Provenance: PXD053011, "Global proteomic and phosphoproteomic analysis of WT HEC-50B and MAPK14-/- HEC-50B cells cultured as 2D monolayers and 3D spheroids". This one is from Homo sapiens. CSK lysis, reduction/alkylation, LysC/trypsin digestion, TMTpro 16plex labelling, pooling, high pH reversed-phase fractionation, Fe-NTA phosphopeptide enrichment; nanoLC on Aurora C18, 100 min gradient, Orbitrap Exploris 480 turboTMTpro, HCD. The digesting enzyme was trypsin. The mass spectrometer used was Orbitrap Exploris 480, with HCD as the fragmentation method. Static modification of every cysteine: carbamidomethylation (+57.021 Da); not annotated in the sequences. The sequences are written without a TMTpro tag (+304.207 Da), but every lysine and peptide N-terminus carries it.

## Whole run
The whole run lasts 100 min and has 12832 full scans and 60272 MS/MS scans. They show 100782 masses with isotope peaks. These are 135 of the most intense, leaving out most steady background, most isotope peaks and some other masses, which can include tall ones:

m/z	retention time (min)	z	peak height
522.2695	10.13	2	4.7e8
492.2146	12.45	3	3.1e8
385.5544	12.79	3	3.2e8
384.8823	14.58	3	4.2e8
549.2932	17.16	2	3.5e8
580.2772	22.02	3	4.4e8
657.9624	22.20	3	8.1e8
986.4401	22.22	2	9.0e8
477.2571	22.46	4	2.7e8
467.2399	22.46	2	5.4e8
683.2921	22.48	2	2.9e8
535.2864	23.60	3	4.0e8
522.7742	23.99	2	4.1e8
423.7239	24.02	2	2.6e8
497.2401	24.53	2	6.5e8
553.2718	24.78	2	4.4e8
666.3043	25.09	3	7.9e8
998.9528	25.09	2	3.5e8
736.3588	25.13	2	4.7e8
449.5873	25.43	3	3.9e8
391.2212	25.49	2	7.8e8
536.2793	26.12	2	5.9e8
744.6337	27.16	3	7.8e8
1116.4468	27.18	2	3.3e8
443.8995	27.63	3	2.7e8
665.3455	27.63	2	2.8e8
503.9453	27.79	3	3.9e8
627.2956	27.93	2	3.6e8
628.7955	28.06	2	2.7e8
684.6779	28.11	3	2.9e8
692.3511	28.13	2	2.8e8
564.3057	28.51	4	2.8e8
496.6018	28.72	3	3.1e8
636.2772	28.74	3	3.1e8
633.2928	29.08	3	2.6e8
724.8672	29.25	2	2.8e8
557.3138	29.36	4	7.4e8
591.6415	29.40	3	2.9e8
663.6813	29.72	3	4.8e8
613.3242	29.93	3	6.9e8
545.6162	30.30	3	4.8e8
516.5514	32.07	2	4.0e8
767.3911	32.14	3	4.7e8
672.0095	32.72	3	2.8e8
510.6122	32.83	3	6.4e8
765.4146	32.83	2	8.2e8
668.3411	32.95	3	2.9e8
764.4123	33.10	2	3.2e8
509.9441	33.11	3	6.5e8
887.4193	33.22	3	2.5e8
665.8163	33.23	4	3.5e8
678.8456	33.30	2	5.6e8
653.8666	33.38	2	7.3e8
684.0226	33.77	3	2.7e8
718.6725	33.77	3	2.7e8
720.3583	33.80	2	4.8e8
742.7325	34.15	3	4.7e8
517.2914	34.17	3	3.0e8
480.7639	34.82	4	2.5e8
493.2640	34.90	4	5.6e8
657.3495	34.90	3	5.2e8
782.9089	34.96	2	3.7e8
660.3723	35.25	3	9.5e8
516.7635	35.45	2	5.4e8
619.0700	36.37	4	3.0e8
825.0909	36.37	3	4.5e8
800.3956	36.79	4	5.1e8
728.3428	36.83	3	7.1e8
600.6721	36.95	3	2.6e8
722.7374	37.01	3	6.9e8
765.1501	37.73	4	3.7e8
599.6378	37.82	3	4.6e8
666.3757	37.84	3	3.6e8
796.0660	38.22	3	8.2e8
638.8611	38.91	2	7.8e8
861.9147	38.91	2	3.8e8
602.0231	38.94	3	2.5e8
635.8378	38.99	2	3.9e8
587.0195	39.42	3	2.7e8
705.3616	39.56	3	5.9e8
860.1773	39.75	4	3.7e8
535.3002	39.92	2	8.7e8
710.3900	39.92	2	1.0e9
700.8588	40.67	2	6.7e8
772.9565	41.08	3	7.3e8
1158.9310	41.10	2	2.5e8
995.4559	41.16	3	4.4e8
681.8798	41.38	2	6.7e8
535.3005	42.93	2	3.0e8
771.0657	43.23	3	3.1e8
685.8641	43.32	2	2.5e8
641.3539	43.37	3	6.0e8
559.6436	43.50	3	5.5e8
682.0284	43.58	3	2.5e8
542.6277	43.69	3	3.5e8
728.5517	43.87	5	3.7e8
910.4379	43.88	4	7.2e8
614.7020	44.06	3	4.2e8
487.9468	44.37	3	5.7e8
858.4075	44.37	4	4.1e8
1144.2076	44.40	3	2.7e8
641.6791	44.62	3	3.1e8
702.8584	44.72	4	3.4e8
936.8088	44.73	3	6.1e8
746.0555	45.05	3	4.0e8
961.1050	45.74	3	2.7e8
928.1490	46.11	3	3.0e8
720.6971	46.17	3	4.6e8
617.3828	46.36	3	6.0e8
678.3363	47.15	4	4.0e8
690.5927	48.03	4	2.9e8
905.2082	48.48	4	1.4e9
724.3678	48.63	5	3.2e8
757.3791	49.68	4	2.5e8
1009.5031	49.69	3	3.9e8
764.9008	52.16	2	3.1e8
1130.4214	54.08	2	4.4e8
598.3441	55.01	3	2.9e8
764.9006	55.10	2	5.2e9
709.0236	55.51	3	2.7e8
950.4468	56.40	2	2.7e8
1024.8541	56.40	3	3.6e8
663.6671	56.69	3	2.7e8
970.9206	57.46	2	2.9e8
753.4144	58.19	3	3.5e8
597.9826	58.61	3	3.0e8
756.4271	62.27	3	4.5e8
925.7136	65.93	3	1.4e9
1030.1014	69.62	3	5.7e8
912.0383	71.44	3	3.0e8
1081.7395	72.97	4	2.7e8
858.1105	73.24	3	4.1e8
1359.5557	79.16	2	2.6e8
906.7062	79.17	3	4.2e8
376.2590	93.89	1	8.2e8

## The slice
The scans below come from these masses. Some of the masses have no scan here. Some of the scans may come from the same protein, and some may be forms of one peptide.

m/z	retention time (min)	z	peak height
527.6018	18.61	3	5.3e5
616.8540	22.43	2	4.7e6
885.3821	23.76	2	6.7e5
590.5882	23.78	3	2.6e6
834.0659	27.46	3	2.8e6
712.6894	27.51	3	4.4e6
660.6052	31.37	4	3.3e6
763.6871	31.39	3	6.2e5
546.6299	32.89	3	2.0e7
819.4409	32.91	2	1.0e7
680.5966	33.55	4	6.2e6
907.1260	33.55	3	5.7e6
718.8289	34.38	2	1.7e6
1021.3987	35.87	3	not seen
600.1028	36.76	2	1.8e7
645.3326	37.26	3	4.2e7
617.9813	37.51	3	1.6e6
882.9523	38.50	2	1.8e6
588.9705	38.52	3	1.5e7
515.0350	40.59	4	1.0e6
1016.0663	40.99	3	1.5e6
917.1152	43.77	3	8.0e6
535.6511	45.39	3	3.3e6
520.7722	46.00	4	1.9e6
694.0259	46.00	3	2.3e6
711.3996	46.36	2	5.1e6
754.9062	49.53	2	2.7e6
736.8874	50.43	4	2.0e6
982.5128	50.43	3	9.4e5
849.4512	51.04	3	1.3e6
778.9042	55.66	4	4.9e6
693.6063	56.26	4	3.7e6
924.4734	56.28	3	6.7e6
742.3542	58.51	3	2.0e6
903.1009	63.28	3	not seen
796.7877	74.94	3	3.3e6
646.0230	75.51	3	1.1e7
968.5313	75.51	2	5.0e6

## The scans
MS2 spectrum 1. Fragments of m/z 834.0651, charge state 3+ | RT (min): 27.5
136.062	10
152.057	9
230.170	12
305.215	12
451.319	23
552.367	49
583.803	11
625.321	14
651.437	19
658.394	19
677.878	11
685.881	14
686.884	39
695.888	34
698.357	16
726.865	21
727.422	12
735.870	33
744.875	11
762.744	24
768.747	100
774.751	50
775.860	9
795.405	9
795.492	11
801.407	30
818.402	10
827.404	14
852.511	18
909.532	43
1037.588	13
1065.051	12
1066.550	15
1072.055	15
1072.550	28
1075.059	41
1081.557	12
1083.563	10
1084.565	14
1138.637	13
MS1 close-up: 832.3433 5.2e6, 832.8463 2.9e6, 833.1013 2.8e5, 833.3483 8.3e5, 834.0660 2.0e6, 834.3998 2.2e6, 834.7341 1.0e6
Interpreted peaks:
cleaved tag: 305.215
y1: 451.319
y2: 552.367
y3: 651.437
b4-H3PO4: 658.394
b12-H3PO4(2+): 775.860
y5: 795.492
prec-H3PO4(3+): 801.407
y6: 852.511
y7: 909.532
y8: 1037.588
y9: 1138.637
Best match: GRAS(ph)SHS(ph)SQTQGGGSVTK
Certainty: 25%
Lower-ranked matches: GRAS(ph)S(ph)HSSQTQGGGSVTK - 20%; GRASS(ph)HS(ph)SQTQGGGSVTK - 15%; GRAS(ph)SHSS(ph)QTQGGGSVTK - 15%

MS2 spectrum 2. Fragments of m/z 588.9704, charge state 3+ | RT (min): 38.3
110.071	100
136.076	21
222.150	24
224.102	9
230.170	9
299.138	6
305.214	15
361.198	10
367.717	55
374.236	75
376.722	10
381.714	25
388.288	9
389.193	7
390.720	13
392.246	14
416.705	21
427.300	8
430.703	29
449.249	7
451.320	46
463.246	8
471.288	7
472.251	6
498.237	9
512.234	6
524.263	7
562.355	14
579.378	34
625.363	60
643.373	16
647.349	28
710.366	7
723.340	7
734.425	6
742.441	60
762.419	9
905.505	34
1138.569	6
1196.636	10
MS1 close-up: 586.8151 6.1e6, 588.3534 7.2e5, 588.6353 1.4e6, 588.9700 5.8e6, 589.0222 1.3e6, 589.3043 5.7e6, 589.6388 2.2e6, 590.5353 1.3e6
Interpreted peaks:
H immonium: 110.071
Y immonium: 136.076
cleaved tag: 305.214
b5-H3PO4(2+): 381.714
int PPGH: 389.193
b5(2+): 430.703
y1: 451.320
b6-H3PO4(2+): 463.246
b2-H3PO4: 471.288
b6(2+): 512.234
y2-NH3: 562.355
y2: 579.378
b4-H3PO4: 625.363
y8(2+): 647.349
b4: 723.340
y3: 742.441
b5-H3PO4: 762.419
y4: 905.505
y7: 1196.636
Best match: S(ph)PPGHYYQK
Certainty: 99%

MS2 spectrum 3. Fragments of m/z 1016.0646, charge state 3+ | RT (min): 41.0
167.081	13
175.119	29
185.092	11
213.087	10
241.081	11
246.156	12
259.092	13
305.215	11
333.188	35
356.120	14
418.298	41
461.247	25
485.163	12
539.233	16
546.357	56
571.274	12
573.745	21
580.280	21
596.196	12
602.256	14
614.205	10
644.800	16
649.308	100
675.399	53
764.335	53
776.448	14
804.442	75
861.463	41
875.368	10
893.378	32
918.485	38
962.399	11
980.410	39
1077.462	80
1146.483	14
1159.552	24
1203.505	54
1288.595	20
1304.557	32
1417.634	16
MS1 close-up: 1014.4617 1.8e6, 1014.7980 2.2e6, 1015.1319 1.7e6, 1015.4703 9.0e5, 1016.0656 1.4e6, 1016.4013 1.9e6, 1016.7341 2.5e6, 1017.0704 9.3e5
Interpreted peaks:
int PS-H2O: 167.081
y1: 175.119
int PS: 185.092
int EE-H2O: 241.081
y2: 246.156
int EE: 259.092
cleaved tag: 305.215
y3: 333.188
b1: 418.298
y4: 461.247
y10(2+): 539.233
b2: 546.357
y11-H3PO4(2+): 573.745
y12-H3PO4(2+): 602.256
y6: 649.308
b3: 675.399
y7: 764.335
a4: 776.448
b4: 804.442
b5: 861.463
y8-H2O: 875.368
y8: 893.378
b6: 918.485
y9-H2O: 962.399
y9: 980.410
y10: 1077.462
y11-H3PO4: 1146.483
b9-H3PO4: 1159.552
y12-H3PO4: 1203.505
b10-H3PO4: 1288.595
y13-H3PO4: 1304.557
b11-H3PO4: 1417.634
Best match: LQEEGGGS(ph)DEEETGS(ph)PSEDGMQSAR
Certainty: 99%

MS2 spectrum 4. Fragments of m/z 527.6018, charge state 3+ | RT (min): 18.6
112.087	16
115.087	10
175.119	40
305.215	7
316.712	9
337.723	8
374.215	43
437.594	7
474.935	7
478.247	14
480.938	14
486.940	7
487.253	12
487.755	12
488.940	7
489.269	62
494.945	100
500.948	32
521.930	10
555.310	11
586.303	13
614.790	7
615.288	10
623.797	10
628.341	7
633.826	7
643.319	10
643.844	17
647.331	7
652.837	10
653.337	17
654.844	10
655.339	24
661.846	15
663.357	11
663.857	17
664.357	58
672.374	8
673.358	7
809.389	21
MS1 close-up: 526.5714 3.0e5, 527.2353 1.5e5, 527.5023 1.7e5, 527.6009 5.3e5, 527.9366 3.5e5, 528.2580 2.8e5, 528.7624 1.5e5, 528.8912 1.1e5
Interpreted peaks:
R-NH3 immonium: 112.087
y1: 175.119
cleaved tag: 305.215
b3(2+): 337.723
y4: 374.215
prec-H3PO4(3+): 494.945
prec-NH3(3+): 521.930
b8-H3PO4(2+): 555.310
y6: 586.303
y7: 643.319
y9-H3PO4: 809.389
Best match: GRRPS(ph)GPDGAAR
Certainty: 90%

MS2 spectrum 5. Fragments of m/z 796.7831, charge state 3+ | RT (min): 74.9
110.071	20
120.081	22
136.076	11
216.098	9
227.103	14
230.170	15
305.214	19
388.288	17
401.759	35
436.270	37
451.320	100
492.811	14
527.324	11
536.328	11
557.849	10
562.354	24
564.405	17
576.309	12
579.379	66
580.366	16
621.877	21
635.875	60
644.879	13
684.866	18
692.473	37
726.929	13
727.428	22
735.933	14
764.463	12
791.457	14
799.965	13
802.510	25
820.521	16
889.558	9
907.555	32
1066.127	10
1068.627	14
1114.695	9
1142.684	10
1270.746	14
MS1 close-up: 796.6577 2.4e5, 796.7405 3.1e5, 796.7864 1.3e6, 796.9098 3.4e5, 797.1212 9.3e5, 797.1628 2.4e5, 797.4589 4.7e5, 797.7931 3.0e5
Interpreted peaks:
int SQ: 216.098
cleaved tag: 305.214
b4(2+): 401.759
b5-H3PO4(2+): 436.270
y1: 451.320
b6-H3PO4(2+): 492.811
b7-H3PO4(2+): 536.328
y2-NH3: 562.354
b7-H2O(2+): 576.309
y2: 579.379
b9-H3PO4(2+): 635.875
y9-H2O(2+): 644.879
b9(2+): 684.866
b11-H3PO4(2+): 735.933
b12-H3PO4(2+): 799.965
b4: 802.510
y4: 820.521
y5: 907.555
b8-H3PO4: 1142.684
b9-H3PO4: 1270.746
Best match: IRIDS(ph)LSAQLSQLQK
Certainty: 90%

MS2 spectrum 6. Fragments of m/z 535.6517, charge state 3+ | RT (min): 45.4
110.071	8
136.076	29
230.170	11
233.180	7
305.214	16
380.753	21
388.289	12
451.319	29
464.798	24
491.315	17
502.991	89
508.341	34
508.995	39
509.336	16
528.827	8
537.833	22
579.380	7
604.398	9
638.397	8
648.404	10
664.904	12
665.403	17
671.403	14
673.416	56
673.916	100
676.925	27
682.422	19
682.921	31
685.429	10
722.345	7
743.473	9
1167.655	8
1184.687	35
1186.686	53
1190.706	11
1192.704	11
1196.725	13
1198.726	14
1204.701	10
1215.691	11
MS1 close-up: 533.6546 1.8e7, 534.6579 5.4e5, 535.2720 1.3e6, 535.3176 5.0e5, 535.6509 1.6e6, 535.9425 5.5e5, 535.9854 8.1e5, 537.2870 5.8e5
Interpreted peaks:
cleaved tag: 305.214
b4(2+): 380.753
y1: 451.319
b6-H3PO4(2+): 464.798
b2: 491.315
prec-H3PO4(3+): 502.991
b7-H3PO4(2+): 528.827
y2: 579.380
b3: 604.398
y3-H3PO4: 648.404
b4-NH3: 743.473
Best match: SVLRVS(ph)QK
Certainty: 99%

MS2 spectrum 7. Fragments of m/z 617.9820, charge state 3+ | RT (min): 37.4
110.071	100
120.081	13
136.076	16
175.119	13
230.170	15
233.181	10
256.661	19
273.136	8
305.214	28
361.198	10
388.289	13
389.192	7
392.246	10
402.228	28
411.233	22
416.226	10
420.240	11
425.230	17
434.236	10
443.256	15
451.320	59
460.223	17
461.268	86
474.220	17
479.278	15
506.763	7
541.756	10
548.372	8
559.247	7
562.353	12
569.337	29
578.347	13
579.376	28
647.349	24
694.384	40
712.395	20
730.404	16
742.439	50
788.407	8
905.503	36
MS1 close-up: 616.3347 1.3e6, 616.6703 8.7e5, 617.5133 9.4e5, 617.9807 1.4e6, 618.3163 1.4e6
Compared with scan 2, the neutral mass is about 87.03 Da heavier. The peaks in common include scan 2's y1, y2, y3, y4 and y8(2+). Moved by the same mass, divided by the ion's charge: scan 2's b5(2+) to 474.220 (b6(2+) here).
Interpreted peaks:
H immonium: 110.071
Y immonium: 136.076
cleaved tag: 305.214
int PPGH: 389.192
b1: 392.246
b6-H3PO4(2+): 425.230
y1: 451.320
b2-H3PO4: 461.268
b6(2+): 474.220
b7-H3PO4(2+): 506.763
b2: 559.247
y2-NH3: 562.353
y2: 579.376
y8(2+): 647.349
b5-H3PO4: 712.395
y3: 742.439
y4: 905.503
Best match: SS(ph)PPGHYYQK
Certainty: 98%

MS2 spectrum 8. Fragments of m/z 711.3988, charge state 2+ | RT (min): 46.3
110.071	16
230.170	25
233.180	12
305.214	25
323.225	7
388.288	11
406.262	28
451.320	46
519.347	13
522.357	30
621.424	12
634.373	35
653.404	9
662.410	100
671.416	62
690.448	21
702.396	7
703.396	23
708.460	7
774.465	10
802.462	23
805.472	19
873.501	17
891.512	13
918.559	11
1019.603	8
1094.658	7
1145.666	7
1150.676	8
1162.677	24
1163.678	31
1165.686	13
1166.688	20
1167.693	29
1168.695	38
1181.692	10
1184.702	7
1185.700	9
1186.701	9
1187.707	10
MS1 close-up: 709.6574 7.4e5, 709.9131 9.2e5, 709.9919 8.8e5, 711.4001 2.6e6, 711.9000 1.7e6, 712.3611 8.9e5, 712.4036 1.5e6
Interpreted peaks:
cleaved tag: 305.214
b1: 406.262
y1: 451.320
b2: 519.347
y2: 522.357
y3: 621.424
b3: 634.373
prec-H3PO4(2+): 662.410
y4-H3PO4: 690.448
prec-H2O(2+): 702.396
b4-H3PO4: 703.396
b5-H3PO4: 802.462
y5-H3PO4: 805.472
b6-H3PO4: 873.501
y6-H3PO4: 918.559
Best match: TLDS(ph)VAK
Certainty: 99%

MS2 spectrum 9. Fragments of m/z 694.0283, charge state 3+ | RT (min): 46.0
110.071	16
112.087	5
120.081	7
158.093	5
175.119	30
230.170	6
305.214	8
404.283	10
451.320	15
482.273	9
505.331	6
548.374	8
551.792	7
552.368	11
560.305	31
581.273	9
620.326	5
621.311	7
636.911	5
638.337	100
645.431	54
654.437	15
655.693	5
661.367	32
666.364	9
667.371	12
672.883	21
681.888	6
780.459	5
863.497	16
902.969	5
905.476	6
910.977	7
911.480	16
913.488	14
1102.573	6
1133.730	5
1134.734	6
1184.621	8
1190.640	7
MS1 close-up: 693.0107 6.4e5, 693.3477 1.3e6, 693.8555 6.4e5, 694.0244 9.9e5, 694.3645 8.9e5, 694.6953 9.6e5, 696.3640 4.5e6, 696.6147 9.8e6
Interpreted peaks:
H immonium: 110.071
R-NH3 immonium: 112.087
F immonium: 120.081
y1-NH3: 158.093
y1: 175.119
cleaved tag: 305.214
b1: 404.283
int PLRD: 482.273
b2: 505.331
y9-NH3(2+): 551.792
y9(2+): 560.305
y5-H2O: 620.326
y5-NH3: 621.311
y5: 638.337
prec-H3PO4(3+): 661.367
b9-H3PO4(2+): 672.883
b4: 780.459
b5-H3PO4: 863.497
y9-NH3: 1102.573
Best match: VTFQT(ph)PLRDPQTHR
Certainty: 90%

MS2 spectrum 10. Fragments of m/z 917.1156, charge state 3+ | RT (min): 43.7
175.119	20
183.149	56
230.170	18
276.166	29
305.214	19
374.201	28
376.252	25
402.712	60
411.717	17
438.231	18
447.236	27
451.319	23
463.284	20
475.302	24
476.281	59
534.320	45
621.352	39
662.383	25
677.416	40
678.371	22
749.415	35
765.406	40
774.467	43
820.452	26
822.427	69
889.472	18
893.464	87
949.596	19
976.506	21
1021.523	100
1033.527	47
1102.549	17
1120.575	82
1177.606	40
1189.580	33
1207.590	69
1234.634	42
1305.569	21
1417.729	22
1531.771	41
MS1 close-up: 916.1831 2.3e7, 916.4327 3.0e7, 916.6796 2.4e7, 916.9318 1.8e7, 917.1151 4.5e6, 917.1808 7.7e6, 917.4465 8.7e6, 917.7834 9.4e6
Interpreted peaks:
y1: 175.119
y2: 276.166
cleaved tag: 305.214
b1: 376.252
b2: 463.284
y4: 476.281
b3: 534.320
b4: 621.352
y6: 662.383
b5: 678.371
y7: 749.415
b6: 765.406
y8: 820.452
b7: 822.427
y9-H3PO4: 889.472
b8: 893.464
y10-H3PO4: 976.506
b9: 1021.523
y11-H3PO4: 1033.527
b11: 1177.606
y13-H3PO4: 1207.590
b12: 1234.634
y13: 1305.569
y15-H3PO4: 1417.729
y17-H3PO4: 1531.771
Best match: ASASGSGAQVGGPISSGSS(ph)ASSVTVTR
Certainty: 90%
Lower-ranked matches: ASASGSGAQVGGPISSGS(ph)SASSVTVTR - 10%

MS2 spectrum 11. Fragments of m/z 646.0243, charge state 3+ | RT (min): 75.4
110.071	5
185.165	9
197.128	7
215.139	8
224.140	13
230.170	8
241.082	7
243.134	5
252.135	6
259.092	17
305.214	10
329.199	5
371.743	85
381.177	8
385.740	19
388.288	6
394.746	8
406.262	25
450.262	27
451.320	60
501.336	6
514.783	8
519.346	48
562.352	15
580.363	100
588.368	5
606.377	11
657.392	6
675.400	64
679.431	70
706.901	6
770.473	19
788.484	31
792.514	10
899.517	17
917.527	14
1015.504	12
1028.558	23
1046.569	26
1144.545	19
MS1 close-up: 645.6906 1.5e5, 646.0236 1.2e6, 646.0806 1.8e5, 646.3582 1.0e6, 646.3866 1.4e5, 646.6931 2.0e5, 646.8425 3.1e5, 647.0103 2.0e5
Interpreted peaks:
int LE-CO: 215.139
int EE-H2O: 241.082
int LE: 243.134
int EE: 259.092
cleaved tag: 305.214
b1: 406.262
y1: 451.320
b2-H2O: 501.336
b2: 519.346
y2-H2O: 562.352
y2: 580.363
b3-H2O: 588.368
b3: 606.377
b4-H3PO4: 675.400
y3: 679.431
b5-H3PO4: 788.484
y4: 792.514
b6-H3PO4: 917.527
b6: 1015.504
b7-H3PO4: 1046.569
b7: 1144.545
Best match: TISS(ph)LEEIVEK
Certainty: 98%

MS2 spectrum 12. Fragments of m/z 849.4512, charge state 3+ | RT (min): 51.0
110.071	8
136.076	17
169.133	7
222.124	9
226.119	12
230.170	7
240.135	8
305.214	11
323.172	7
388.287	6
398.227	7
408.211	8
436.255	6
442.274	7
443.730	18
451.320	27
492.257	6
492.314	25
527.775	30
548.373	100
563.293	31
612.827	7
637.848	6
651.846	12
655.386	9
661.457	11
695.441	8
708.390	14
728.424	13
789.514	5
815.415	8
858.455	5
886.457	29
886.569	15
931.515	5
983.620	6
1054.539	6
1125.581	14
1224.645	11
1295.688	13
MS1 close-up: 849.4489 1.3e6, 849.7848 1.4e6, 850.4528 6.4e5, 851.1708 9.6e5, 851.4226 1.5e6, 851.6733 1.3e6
Interpreted peaks:
H immonium: 110.071
int PGA: 226.119
int APA: 240.135
cleaved tag: 305.214
int PPGA: 323.172
b5(2+): 408.211
int PPGAI: 436.255
b1: 442.274
b6(2+): 443.730
y1: 451.320
b7(2+): 492.257
y7(2+): 492.314
b8(2+): 527.775
y2: 548.373
b9(2+): 563.293
b10(2+): 612.827
b4: 655.386
y3: 661.457
y5: 789.514
b5: 815.415
a6: 858.455
b6: 886.457
y6: 886.569
y7: 983.620
b8: 1054.539
b9: 1125.581
b10: 1224.645
b11: 1295.688
Best match: HGGVCAPAAVATS(ph)PPGAIPK
Certainty: 90%
Lower-ranked matches: HGGVCAPAAVAT(ph)SPPGAIPK - 5%

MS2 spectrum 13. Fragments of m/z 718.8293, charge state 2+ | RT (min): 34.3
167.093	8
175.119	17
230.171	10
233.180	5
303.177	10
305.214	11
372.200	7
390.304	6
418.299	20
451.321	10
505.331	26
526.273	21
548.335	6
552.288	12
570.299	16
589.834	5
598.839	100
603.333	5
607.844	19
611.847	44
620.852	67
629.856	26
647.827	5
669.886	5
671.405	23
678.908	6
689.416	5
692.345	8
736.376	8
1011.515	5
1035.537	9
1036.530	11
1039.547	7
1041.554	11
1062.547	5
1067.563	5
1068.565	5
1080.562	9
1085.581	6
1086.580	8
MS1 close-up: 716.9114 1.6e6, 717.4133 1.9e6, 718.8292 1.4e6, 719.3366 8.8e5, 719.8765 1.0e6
Interpreted peaks:
y1: 175.119
y2: 303.177
cleaved tag: 305.214
y3-H3PO4: 372.200
a1: 390.304
b1: 418.299
b2: 505.331
y5-H3PO4: 570.299
b4-H3PO4: 671.405
Best match: LSPS(ph)PTS(ph)QR
Certainty: 90%
Lower-ranked matches: LSPS(ph)PT(ph)SQR - 5%

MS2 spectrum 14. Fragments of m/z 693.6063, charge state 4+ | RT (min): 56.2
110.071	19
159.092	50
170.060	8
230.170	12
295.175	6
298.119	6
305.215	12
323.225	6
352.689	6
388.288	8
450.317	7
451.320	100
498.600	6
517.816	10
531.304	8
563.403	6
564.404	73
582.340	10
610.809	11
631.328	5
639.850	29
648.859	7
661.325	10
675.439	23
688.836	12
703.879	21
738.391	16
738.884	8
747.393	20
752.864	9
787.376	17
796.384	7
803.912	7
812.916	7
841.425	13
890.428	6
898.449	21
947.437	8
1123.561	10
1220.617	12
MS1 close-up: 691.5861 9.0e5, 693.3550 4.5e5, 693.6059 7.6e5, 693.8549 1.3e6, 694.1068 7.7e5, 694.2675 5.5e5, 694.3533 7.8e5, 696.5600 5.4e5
Interpreted peaks:
W immonium: 159.092
cleaved tag: 305.215
y1: 451.320
b4-H3PO4(2+): 517.816
y2: 564.404
b5-H3PO4(2+): 582.340
b5(2+): 631.328
b6-H3PO4(2+): 639.850
y3-NH3: 675.439
b6(2+): 688.836
b7-H3PO4(2+): 703.879
b8-H3PO4(2+): 747.393
b7(2+): 752.864
b8-H2O(2+): 787.376
b8(2+): 796.384
b9-H3PO4(2+): 812.916
b10-H3PO4(2+): 841.425
b10(2+): 890.428
b11-H3PO4(2+): 898.449
b11(2+): 947.437
Best match: NKS(ph)NEDQSMGNWQIK
Certainty: 99%

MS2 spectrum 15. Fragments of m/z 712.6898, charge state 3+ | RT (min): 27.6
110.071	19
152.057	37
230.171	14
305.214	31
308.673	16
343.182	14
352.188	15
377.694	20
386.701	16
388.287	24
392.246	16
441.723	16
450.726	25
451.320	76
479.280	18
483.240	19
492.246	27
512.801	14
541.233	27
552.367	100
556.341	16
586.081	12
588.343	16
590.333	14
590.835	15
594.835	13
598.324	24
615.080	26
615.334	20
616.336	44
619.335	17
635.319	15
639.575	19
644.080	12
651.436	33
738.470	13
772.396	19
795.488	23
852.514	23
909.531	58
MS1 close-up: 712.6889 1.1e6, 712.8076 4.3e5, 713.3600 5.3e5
Interpreted peaks:
H immonium: 110.071
cleaved tag: 305.214
b3(2+): 308.673
b4-H2O(2+): 343.182
b4(2+): 352.188
b5-H3PO4(2+): 386.701
b1: 392.246
b6-H3PO4(2+): 450.726
y1: 451.320
b2: 479.280
b7-H2O(2+): 541.233
y2: 552.367
a3: 588.343
b3-H2O: 598.324
b3: 616.336
y3: 651.436
y4: 738.470
b5-H3PO4: 772.396
y5: 795.488
y6: 852.514
y7: 909.531
Best match: SSHSS(ph)QTQGGGSVTK
Certainty: 65%
Lower-ranked matches: SSHS(ph)SQTQGGGSVTK - 35%

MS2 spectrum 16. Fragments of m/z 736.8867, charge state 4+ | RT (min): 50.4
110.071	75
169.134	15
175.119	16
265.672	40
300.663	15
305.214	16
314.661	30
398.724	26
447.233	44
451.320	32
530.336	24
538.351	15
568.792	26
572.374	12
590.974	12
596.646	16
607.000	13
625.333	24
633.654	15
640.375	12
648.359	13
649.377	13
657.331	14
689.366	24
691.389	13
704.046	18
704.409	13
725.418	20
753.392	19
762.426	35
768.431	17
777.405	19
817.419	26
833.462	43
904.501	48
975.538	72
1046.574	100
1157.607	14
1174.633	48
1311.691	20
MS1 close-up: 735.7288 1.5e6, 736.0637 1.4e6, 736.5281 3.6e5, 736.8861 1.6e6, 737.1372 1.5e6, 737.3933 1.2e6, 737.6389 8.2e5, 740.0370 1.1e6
Interpreted peaks:
H immonium: 110.071
y1: 175.119
b2-H3PO4(2+): 265.672
cleaved tag: 305.214
b2(2+): 314.661
b5-H2O(2+): 447.233
b2-H3PO4: 530.336
b7(2+): 568.792
b12(3+): 590.974
b8(2+): 625.333
b13(3+): 633.654
b9-H3PO4(2+): 640.375
b14(3+): 657.331
b9(2+): 689.366
y5: 691.389
b10-H3PO4(2+): 704.409
b10(2+): 753.392
y6: 762.426
b11-H3PO4(2+): 768.431
b11(2+): 817.419
y7: 833.462
y8: 904.501
y9: 975.538
y10: 1046.574
y11-NH3: 1157.607
y11: 1174.633
y12: 1311.691
Best match: RS(ph)PVSPQLQQQHQAAAAAFLQQR
Certainty: 98%

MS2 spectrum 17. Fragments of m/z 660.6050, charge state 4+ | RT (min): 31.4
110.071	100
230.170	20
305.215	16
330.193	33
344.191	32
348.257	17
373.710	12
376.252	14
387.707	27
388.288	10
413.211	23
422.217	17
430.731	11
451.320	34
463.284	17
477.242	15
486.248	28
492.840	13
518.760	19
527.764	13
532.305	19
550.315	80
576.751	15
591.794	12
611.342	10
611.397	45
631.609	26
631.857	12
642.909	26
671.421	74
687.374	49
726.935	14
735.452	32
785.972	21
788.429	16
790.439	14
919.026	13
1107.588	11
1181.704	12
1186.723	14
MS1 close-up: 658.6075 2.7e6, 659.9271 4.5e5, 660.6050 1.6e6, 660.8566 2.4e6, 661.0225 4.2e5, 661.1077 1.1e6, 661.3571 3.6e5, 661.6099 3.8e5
Interpreted peaks:
H immonium: 110.071
cleaved tag: 305.215
b4(2+): 344.191
a1: 348.257
b1: 376.252
b5(2+): 387.707
b6-H3PO4(2+): 422.217
y1: 451.320
b2: 463.284
b7-H3PO4(2+): 486.248
y3(2+): 492.840
b3-H2O: 532.305
b3: 550.315
b8-H2O(2+): 576.751
y7(2+): 642.909
y8(2+): 671.421
b4: 687.374
y9-NH3(2+): 726.935
y9(2+): 735.452
y10(2+): 785.972
Best match: ASSHSS(ph)QTQGGGSVTKK
Certainty: 95%

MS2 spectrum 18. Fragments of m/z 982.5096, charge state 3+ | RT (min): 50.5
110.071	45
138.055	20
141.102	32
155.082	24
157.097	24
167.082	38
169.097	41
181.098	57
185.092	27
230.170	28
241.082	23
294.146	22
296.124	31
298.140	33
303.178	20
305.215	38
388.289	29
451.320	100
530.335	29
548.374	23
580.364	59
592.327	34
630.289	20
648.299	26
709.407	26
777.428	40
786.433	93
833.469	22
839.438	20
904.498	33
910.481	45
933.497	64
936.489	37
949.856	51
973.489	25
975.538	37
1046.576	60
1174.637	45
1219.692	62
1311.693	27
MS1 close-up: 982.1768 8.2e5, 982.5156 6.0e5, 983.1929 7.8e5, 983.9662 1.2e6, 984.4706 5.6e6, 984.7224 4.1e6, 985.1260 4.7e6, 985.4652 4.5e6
Interpreted peaks:
H immonium: 110.071
y2: 303.178
cleaved tag: 305.215
b2-H3PO4: 530.335
y7: 833.469
y8: 904.498
y9: 975.538
y10: 1046.576
y11: 1174.637
y12: 1311.693
Best match: RS(ph)PVSPQLQQQHQAAAAAFLQQR as its M+1 isotope
Certainty: 40%
Lower-ranked matches: RSPVS(ph)PQLQQQHQAAAAAFLQQR as its M+1 isotope - 10%; RS(ph)PVSPQLQ(deam)QQHQAAAAAFLQQR - 10%; RS(ph)PVSPQ(deam)LQQQHQAAAAAFLQQR - 10%

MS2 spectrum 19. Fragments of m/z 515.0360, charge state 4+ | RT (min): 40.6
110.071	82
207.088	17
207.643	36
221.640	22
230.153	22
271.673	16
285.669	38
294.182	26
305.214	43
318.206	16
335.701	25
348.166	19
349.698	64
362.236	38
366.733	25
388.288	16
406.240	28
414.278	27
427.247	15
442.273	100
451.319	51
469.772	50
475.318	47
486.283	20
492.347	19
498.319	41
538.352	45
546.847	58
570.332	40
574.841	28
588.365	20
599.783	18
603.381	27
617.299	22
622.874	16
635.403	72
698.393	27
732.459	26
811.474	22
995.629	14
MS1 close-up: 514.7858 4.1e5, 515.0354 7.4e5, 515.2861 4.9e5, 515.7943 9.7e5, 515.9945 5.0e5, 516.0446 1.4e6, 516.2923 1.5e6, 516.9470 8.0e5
Interpreted peaks:
H immonium: 110.071
b1(2+): 221.640
b2(2+): 285.669
cleaved tag: 305.214
y3(2+): 318.206
b3(2+): 349.698
y4(2+): 366.733
b4(2+): 406.240
a1: 414.278
b1: 442.273
y1: 451.319
y6-H3PO4(2+): 469.772
y2: 538.352
b2: 570.332
y8-H3PO4(2+): 574.841
y3: 635.403
b3: 698.393
y4: 732.459
b4: 811.474
Best match: HQQIPLHS(ph)PPSK
Certainty: 99%

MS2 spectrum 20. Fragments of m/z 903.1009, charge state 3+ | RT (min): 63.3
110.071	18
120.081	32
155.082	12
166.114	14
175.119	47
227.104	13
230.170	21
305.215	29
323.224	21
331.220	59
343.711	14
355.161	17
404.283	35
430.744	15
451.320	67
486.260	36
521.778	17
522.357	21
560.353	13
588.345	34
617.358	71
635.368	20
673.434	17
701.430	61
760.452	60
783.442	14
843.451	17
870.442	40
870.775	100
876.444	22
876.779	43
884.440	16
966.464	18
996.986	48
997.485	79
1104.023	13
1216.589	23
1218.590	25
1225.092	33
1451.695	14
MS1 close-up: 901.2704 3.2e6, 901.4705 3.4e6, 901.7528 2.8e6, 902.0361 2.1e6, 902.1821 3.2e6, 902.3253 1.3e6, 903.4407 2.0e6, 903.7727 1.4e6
Interpreted peaks:
y2(2+): 166.114
y1: 175.119
cleaved tag: 305.215
y2: 331.220
int PEQ: 355.161
b1: 404.283
b4-H3PO4: 617.358
b6-H3PO4: 843.451
prec-H3PO4(3+): 870.442
prec-H3PO4(3+) iso1: 870.775
y8-NH3: 966.464
y17(2+): 996.986
y17(2+) iso1: 997.485
Best match: VSGS(ph)PEQAVEENLSSYSLDRR
Certainty: 85%

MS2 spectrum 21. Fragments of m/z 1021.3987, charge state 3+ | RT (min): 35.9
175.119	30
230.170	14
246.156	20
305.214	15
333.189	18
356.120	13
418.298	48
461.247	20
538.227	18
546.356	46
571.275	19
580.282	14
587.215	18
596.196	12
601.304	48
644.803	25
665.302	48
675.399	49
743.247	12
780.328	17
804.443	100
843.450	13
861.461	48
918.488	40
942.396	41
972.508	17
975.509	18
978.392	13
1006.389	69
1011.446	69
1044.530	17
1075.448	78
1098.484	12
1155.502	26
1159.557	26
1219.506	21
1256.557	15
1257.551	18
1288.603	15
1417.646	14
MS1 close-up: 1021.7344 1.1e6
Compared with scan 3, this peptide measures about 16.00 Da heavier. Recurring here: scan 3's b3, b4, b5, b6, y1, y2, y3 and y4. Moved by the same mass: scan 3's y6 to 665.302, y7 to 780.328.
Interpreted peaks:
y1: 175.119
y2: 246.156
cleaved tag: 305.214
y3: 333.189
b1: 418.298
y4: 461.247
y10-H3PO4(2+): 538.227
b2: 546.356
y10(2+): 587.215
y6-CH4SO: 601.304
y6: 665.302
b3: 675.399
y7: 780.328
b4: 804.443
b5-H2O: 843.450
b5: 861.461
b6: 918.488
b7: 975.509
y9-H3PO4: 978.392
b8-H3PO4: 1044.530
y10-H3PO4: 1075.448
b9-H3PO4: 1159.557
y12-H3PO4: 1219.506
b10-H3PO4: 1288.603
b11-H3PO4: 1417.646
Best match: LQEEGGGS(ph)DEEETGSPS(ph)EDGM(ox)QSAR
Certainty: 99%

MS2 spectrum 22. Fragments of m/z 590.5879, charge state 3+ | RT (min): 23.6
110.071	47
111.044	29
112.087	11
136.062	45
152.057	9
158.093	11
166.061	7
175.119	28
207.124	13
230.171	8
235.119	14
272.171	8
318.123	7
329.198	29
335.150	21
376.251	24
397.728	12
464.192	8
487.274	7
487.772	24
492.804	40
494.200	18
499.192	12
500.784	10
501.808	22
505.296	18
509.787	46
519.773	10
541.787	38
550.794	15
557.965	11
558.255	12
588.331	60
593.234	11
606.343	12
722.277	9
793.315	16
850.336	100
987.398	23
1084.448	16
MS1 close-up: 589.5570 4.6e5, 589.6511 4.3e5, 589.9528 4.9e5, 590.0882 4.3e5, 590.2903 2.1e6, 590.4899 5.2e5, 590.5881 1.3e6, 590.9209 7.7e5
Interpreted peaks:
H immonium: 110.071
R-NH3 immonium: 112.087
y1-NH3: 158.093
y1: 175.119
int PH-CO: 207.124
int PH: 235.119
y2-NH3: 318.123
y2: 335.150
b1: 376.251
y3: 464.192
y8(2+): 494.200
b2: 505.296
b3-H3PO4: 588.331
y4: 593.234
y5: 722.277
y6: 793.315
y7: 850.336
y8: 987.398
y9: 1084.448
Best match: AET(ph)PHGAEEECR
Certainty: 99%

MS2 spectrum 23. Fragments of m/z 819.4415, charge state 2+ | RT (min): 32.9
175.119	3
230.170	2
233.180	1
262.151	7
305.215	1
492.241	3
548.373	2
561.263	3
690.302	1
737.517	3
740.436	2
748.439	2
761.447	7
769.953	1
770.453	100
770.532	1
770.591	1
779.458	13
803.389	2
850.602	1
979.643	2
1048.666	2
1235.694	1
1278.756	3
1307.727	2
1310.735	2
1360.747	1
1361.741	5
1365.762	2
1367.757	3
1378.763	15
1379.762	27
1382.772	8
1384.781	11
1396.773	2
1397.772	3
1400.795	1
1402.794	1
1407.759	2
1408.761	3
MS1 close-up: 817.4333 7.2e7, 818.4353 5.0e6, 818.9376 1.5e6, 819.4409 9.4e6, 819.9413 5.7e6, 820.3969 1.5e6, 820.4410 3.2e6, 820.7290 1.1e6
Interpreted peaks:
y1: 175.119
y2: 262.151
cleaved tag: 305.215
y4: 492.241
y5-H3PO4: 561.263
y6-H3PO4: 690.302
b1: 737.517
prec-H3PO4(2+): 770.453
y7-H3PO4: 803.389
b2: 850.602
b3: 979.643
b4-H3PO4: 1048.666
b6-H3PO4: 1278.756
Best match: KLES(ph)TESR
Certainty: 98%

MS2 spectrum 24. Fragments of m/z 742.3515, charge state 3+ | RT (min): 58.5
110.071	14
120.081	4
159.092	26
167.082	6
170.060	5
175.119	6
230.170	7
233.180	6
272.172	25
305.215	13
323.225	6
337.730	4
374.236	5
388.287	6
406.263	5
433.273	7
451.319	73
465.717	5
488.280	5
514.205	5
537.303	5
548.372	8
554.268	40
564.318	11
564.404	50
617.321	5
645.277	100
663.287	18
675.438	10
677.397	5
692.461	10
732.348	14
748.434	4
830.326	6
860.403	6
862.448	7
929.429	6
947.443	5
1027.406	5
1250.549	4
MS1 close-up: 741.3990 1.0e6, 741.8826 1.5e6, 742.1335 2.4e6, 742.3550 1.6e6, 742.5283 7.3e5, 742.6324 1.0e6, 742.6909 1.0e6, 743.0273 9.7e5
Interpreted peaks:
W immonium: 159.092
cleaved tag: 305.215
y1: 451.319
b2-H3PO4: 488.280
y2: 564.404
b3-H3PO4: 617.321
y3-NH3: 675.438
y3: 692.461
b4-H3PO4: 732.348
b4: 830.326
b5-H3PO4: 860.403
b6-H3PO4: 947.443
b6-H2O: 1027.406
Best match: S(ph)NEDQSMGNWQIK
Certainty: 90%

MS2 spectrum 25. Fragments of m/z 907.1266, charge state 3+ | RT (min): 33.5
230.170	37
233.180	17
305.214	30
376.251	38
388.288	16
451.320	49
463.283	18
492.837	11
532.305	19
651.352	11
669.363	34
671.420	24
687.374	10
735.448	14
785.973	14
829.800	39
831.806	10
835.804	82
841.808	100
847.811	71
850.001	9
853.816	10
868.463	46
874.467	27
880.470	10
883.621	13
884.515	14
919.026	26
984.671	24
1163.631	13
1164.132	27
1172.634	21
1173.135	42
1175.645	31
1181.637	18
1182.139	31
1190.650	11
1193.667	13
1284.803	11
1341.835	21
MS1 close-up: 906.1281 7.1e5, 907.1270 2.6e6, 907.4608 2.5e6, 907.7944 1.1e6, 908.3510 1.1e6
Compared with scan 17, this peptide measures about 79.97 Da heavier. Shared peaks include that scan's b1, b2, b4, y1, y3(2+), y8(2+), y9(2+) and y10(2+).
Interpreted peaks:
cleaved tag: 305.214
b1: 376.251
y1: 451.320
b2: 463.283
y3(2+): 492.837
b3-H2O: 532.305
b4-H2O: 669.363
y8(2+): 671.420
b4: 687.374
y9(2+): 735.448
y10(2+): 785.973
y11(2+): 850.001
prec-H3PO4(3+): 874.467
y2: 883.621
y12-H3PO4(2+): 884.515
y3: 984.671
y7: 1284.803
y8: 1341.835
Best match: ASSHS(ph)S(ph)QTQGGGSVTKK
Certainty: 85%
Lower-ranked matches: ASS(ph)HSS(ph)QTQGGGSVTKK - 10%

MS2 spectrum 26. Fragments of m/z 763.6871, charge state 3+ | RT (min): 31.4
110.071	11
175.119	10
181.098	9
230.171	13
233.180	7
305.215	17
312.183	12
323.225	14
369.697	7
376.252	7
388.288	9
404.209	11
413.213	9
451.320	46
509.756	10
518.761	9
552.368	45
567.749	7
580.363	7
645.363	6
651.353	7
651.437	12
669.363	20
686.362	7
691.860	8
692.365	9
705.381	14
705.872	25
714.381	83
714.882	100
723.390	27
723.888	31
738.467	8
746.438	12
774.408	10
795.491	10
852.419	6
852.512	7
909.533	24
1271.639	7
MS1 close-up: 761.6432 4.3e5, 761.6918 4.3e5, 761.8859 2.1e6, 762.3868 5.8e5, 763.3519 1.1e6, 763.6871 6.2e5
Interpreted peaks:
H immonium: 110.071
cleaved tag: 305.215
b1: 376.252
y1: 451.320
y2: 552.368
y3: 651.437
b4-H2O: 669.363
y4: 738.467
b5: 774.408
y5: 795.491
y6: 852.512
y7: 909.533
Best match: ASSHSS(ph)QT(ph)Q(deam)GGGSVTK as its M+1 isotope
Certainty: 40%
Lower-ranked matches: ASSHSS(ph)Q(deam)T(ph)QGGGSVTK as its M+1 isotope - 35%; ASSHSS(ph)QT(ph)QGGGSVTK as its M+2 isotope - 5%

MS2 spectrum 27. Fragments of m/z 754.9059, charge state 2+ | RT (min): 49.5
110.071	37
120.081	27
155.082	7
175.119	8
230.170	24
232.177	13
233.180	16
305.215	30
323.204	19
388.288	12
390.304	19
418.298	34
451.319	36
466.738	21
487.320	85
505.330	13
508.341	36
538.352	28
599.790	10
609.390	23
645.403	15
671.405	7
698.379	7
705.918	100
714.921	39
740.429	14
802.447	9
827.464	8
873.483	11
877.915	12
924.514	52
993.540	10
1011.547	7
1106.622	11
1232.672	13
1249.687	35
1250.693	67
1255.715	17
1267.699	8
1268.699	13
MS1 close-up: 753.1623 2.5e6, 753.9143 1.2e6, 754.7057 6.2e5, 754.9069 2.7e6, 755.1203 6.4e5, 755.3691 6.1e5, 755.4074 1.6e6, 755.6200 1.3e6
Interpreted peaks:
cleaved tag: 305.215
a1: 390.304
b1: 418.298
y1: 451.319
b2-H3PO4: 487.320
y2: 538.352
y3: 609.390
b4-H3PO4: 671.405
prec-H3PO4(2+): 705.918
y4: 740.429
b5-H3PO4: 802.447
y5: 827.464
b6-H3PO4: 873.483
y6: 924.514
y7-H3PO4: 993.540
Best match: LS(ph)PSMASK
Certainty: 99%

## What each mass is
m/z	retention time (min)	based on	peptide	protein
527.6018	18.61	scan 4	GRRPS(ph)GPDGAAR	PHC3
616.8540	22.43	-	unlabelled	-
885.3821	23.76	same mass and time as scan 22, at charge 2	AET(ph)PHGAEEECR	TACC3
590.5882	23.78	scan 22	AET(ph)PHGAEEECR	TACC3
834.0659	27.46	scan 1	GRAS(ph)SHS(ph)SQTQGGGSVTK (only a guess)	LMNA, if the peptide is right
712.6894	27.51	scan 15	SSHSS(ph)QTQGGGSVTK (site uncertain)	LMNA
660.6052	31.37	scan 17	ASSHSS(ph)QTQGGGSVTKK	LMNA
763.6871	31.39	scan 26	ASSHSS(ph)QT(ph)Q(deam)GGGSVTK as its M+1 isotope (only a guess)	LMNA, if the peptide is right
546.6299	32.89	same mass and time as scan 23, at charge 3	KLES(ph)TESR	LMNA
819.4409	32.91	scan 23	KLES(ph)TESR	LMNA
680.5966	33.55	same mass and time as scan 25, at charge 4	ASSHS(ph)S(ph)QTQGGGSVTKK (site uncertain)	LMNA
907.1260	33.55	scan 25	ASSHS(ph)S(ph)QTQGGGSVTKK (site uncertain)	LMNA
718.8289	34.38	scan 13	LSPS(ph)PTS(ph)QR (site uncertain)	LMNA
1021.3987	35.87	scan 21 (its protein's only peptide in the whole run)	LQEEGGGS(ph)DEEETGSPS(ph)EDGM(ox)QSAR	PWP1 (rests on one peptide)
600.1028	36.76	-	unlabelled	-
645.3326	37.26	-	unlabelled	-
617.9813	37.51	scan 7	SS(ph)PPGHYYQK	OCIAD1
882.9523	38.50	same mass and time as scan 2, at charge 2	S(ph)PPGHYYQK	OCIAD1
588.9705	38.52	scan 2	S(ph)PPGHYYQK	OCIAD1
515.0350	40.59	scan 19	HQQIPLHS(ph)PPSK	PHC3
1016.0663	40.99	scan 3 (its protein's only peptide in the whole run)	LQEEGGGS(ph)DEEETGS(ph)PSEDGMQSAR	PWP1 (rests on one peptide)
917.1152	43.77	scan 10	ASASGSGAQVGGPISSGSS(ph)ASSVTVTR (site uncertain)	LMNA
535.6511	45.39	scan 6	SVLRVS(ph)QK	TACC3
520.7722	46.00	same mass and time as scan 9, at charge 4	VTFQT(ph)PLRDPQTHR	TACC3
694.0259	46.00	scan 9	VTFQT(ph)PLRDPQTHR	TACC3
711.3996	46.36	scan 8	TLDS(ph)VAK	LMNA
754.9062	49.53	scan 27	LS(ph)PSMASK	TACC3
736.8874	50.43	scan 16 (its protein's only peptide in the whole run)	RS(ph)PVSPQLQQQHQAAAAAFLQQR	CPEB2 (rests on one peptide)
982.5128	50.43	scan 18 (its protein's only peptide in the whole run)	RS(ph)PVSPQLQQQHQAAAAAFLQQR as its M+1 isotope (only a guess)	CPEB2, if the peptide is right (rests on one peptide)
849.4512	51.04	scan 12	HGGVCAPAAVATS(ph)PPGAIPK (site uncertain)	TACC3
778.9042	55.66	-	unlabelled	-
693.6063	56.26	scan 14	NKS(ph)NEDQSMGNWQIK	LMNA
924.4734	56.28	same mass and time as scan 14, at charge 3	NKS(ph)NEDQSMGNWQIK	LMNA
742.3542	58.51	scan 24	S(ph)NEDQSMGNWQIK	LMNA
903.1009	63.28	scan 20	VSGS(ph)PEQAVEENLSSYSLDRR	TACC3
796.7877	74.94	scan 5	IRIDS(ph)LSAQLSQLQK	LMNA
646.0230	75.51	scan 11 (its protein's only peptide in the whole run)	TISS(ph)LEEIVEK	TMEM192 (rests on one peptide)
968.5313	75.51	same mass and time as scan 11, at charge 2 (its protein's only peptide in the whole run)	TISS(ph)LEEIVEK	TMEM192 (rests on one peptide)

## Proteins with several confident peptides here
- Scans 2 and 7: 2 peptides of OCIA domain-containing protein 1 (OCIAD1, Q9NX40). These scans cover residues 122-131 of its 245 residues.
- Scans 4 and 19: 2 peptides of Polyhomeotic-like protein 3 (PHC3, Q8NDX5). These scans cover residues 308-319 and 838-849 of its 983 residues.
- Scans 5, 8, 10, 13, 14, 15, 17, 23, 24 and 25: 9 peptides of Prelamin-A/C (LMNA, P02545). These scans cover residues 91-97, 297-311, 389-397, 402-418, 420-427, 456-470 and 598-624 of its 664 residues. Scans 1 and 26 may belong here too.
- Scans 6, 9, 12, 20, 22 and 27: 6 peptides of Transforming acidic coiled-coil-containing protein 3 (TACC3, Q9Y6A5). These scans cover residues 34-41, 55-68, 70-77, 174-194 and 226-257 of its 838 residues.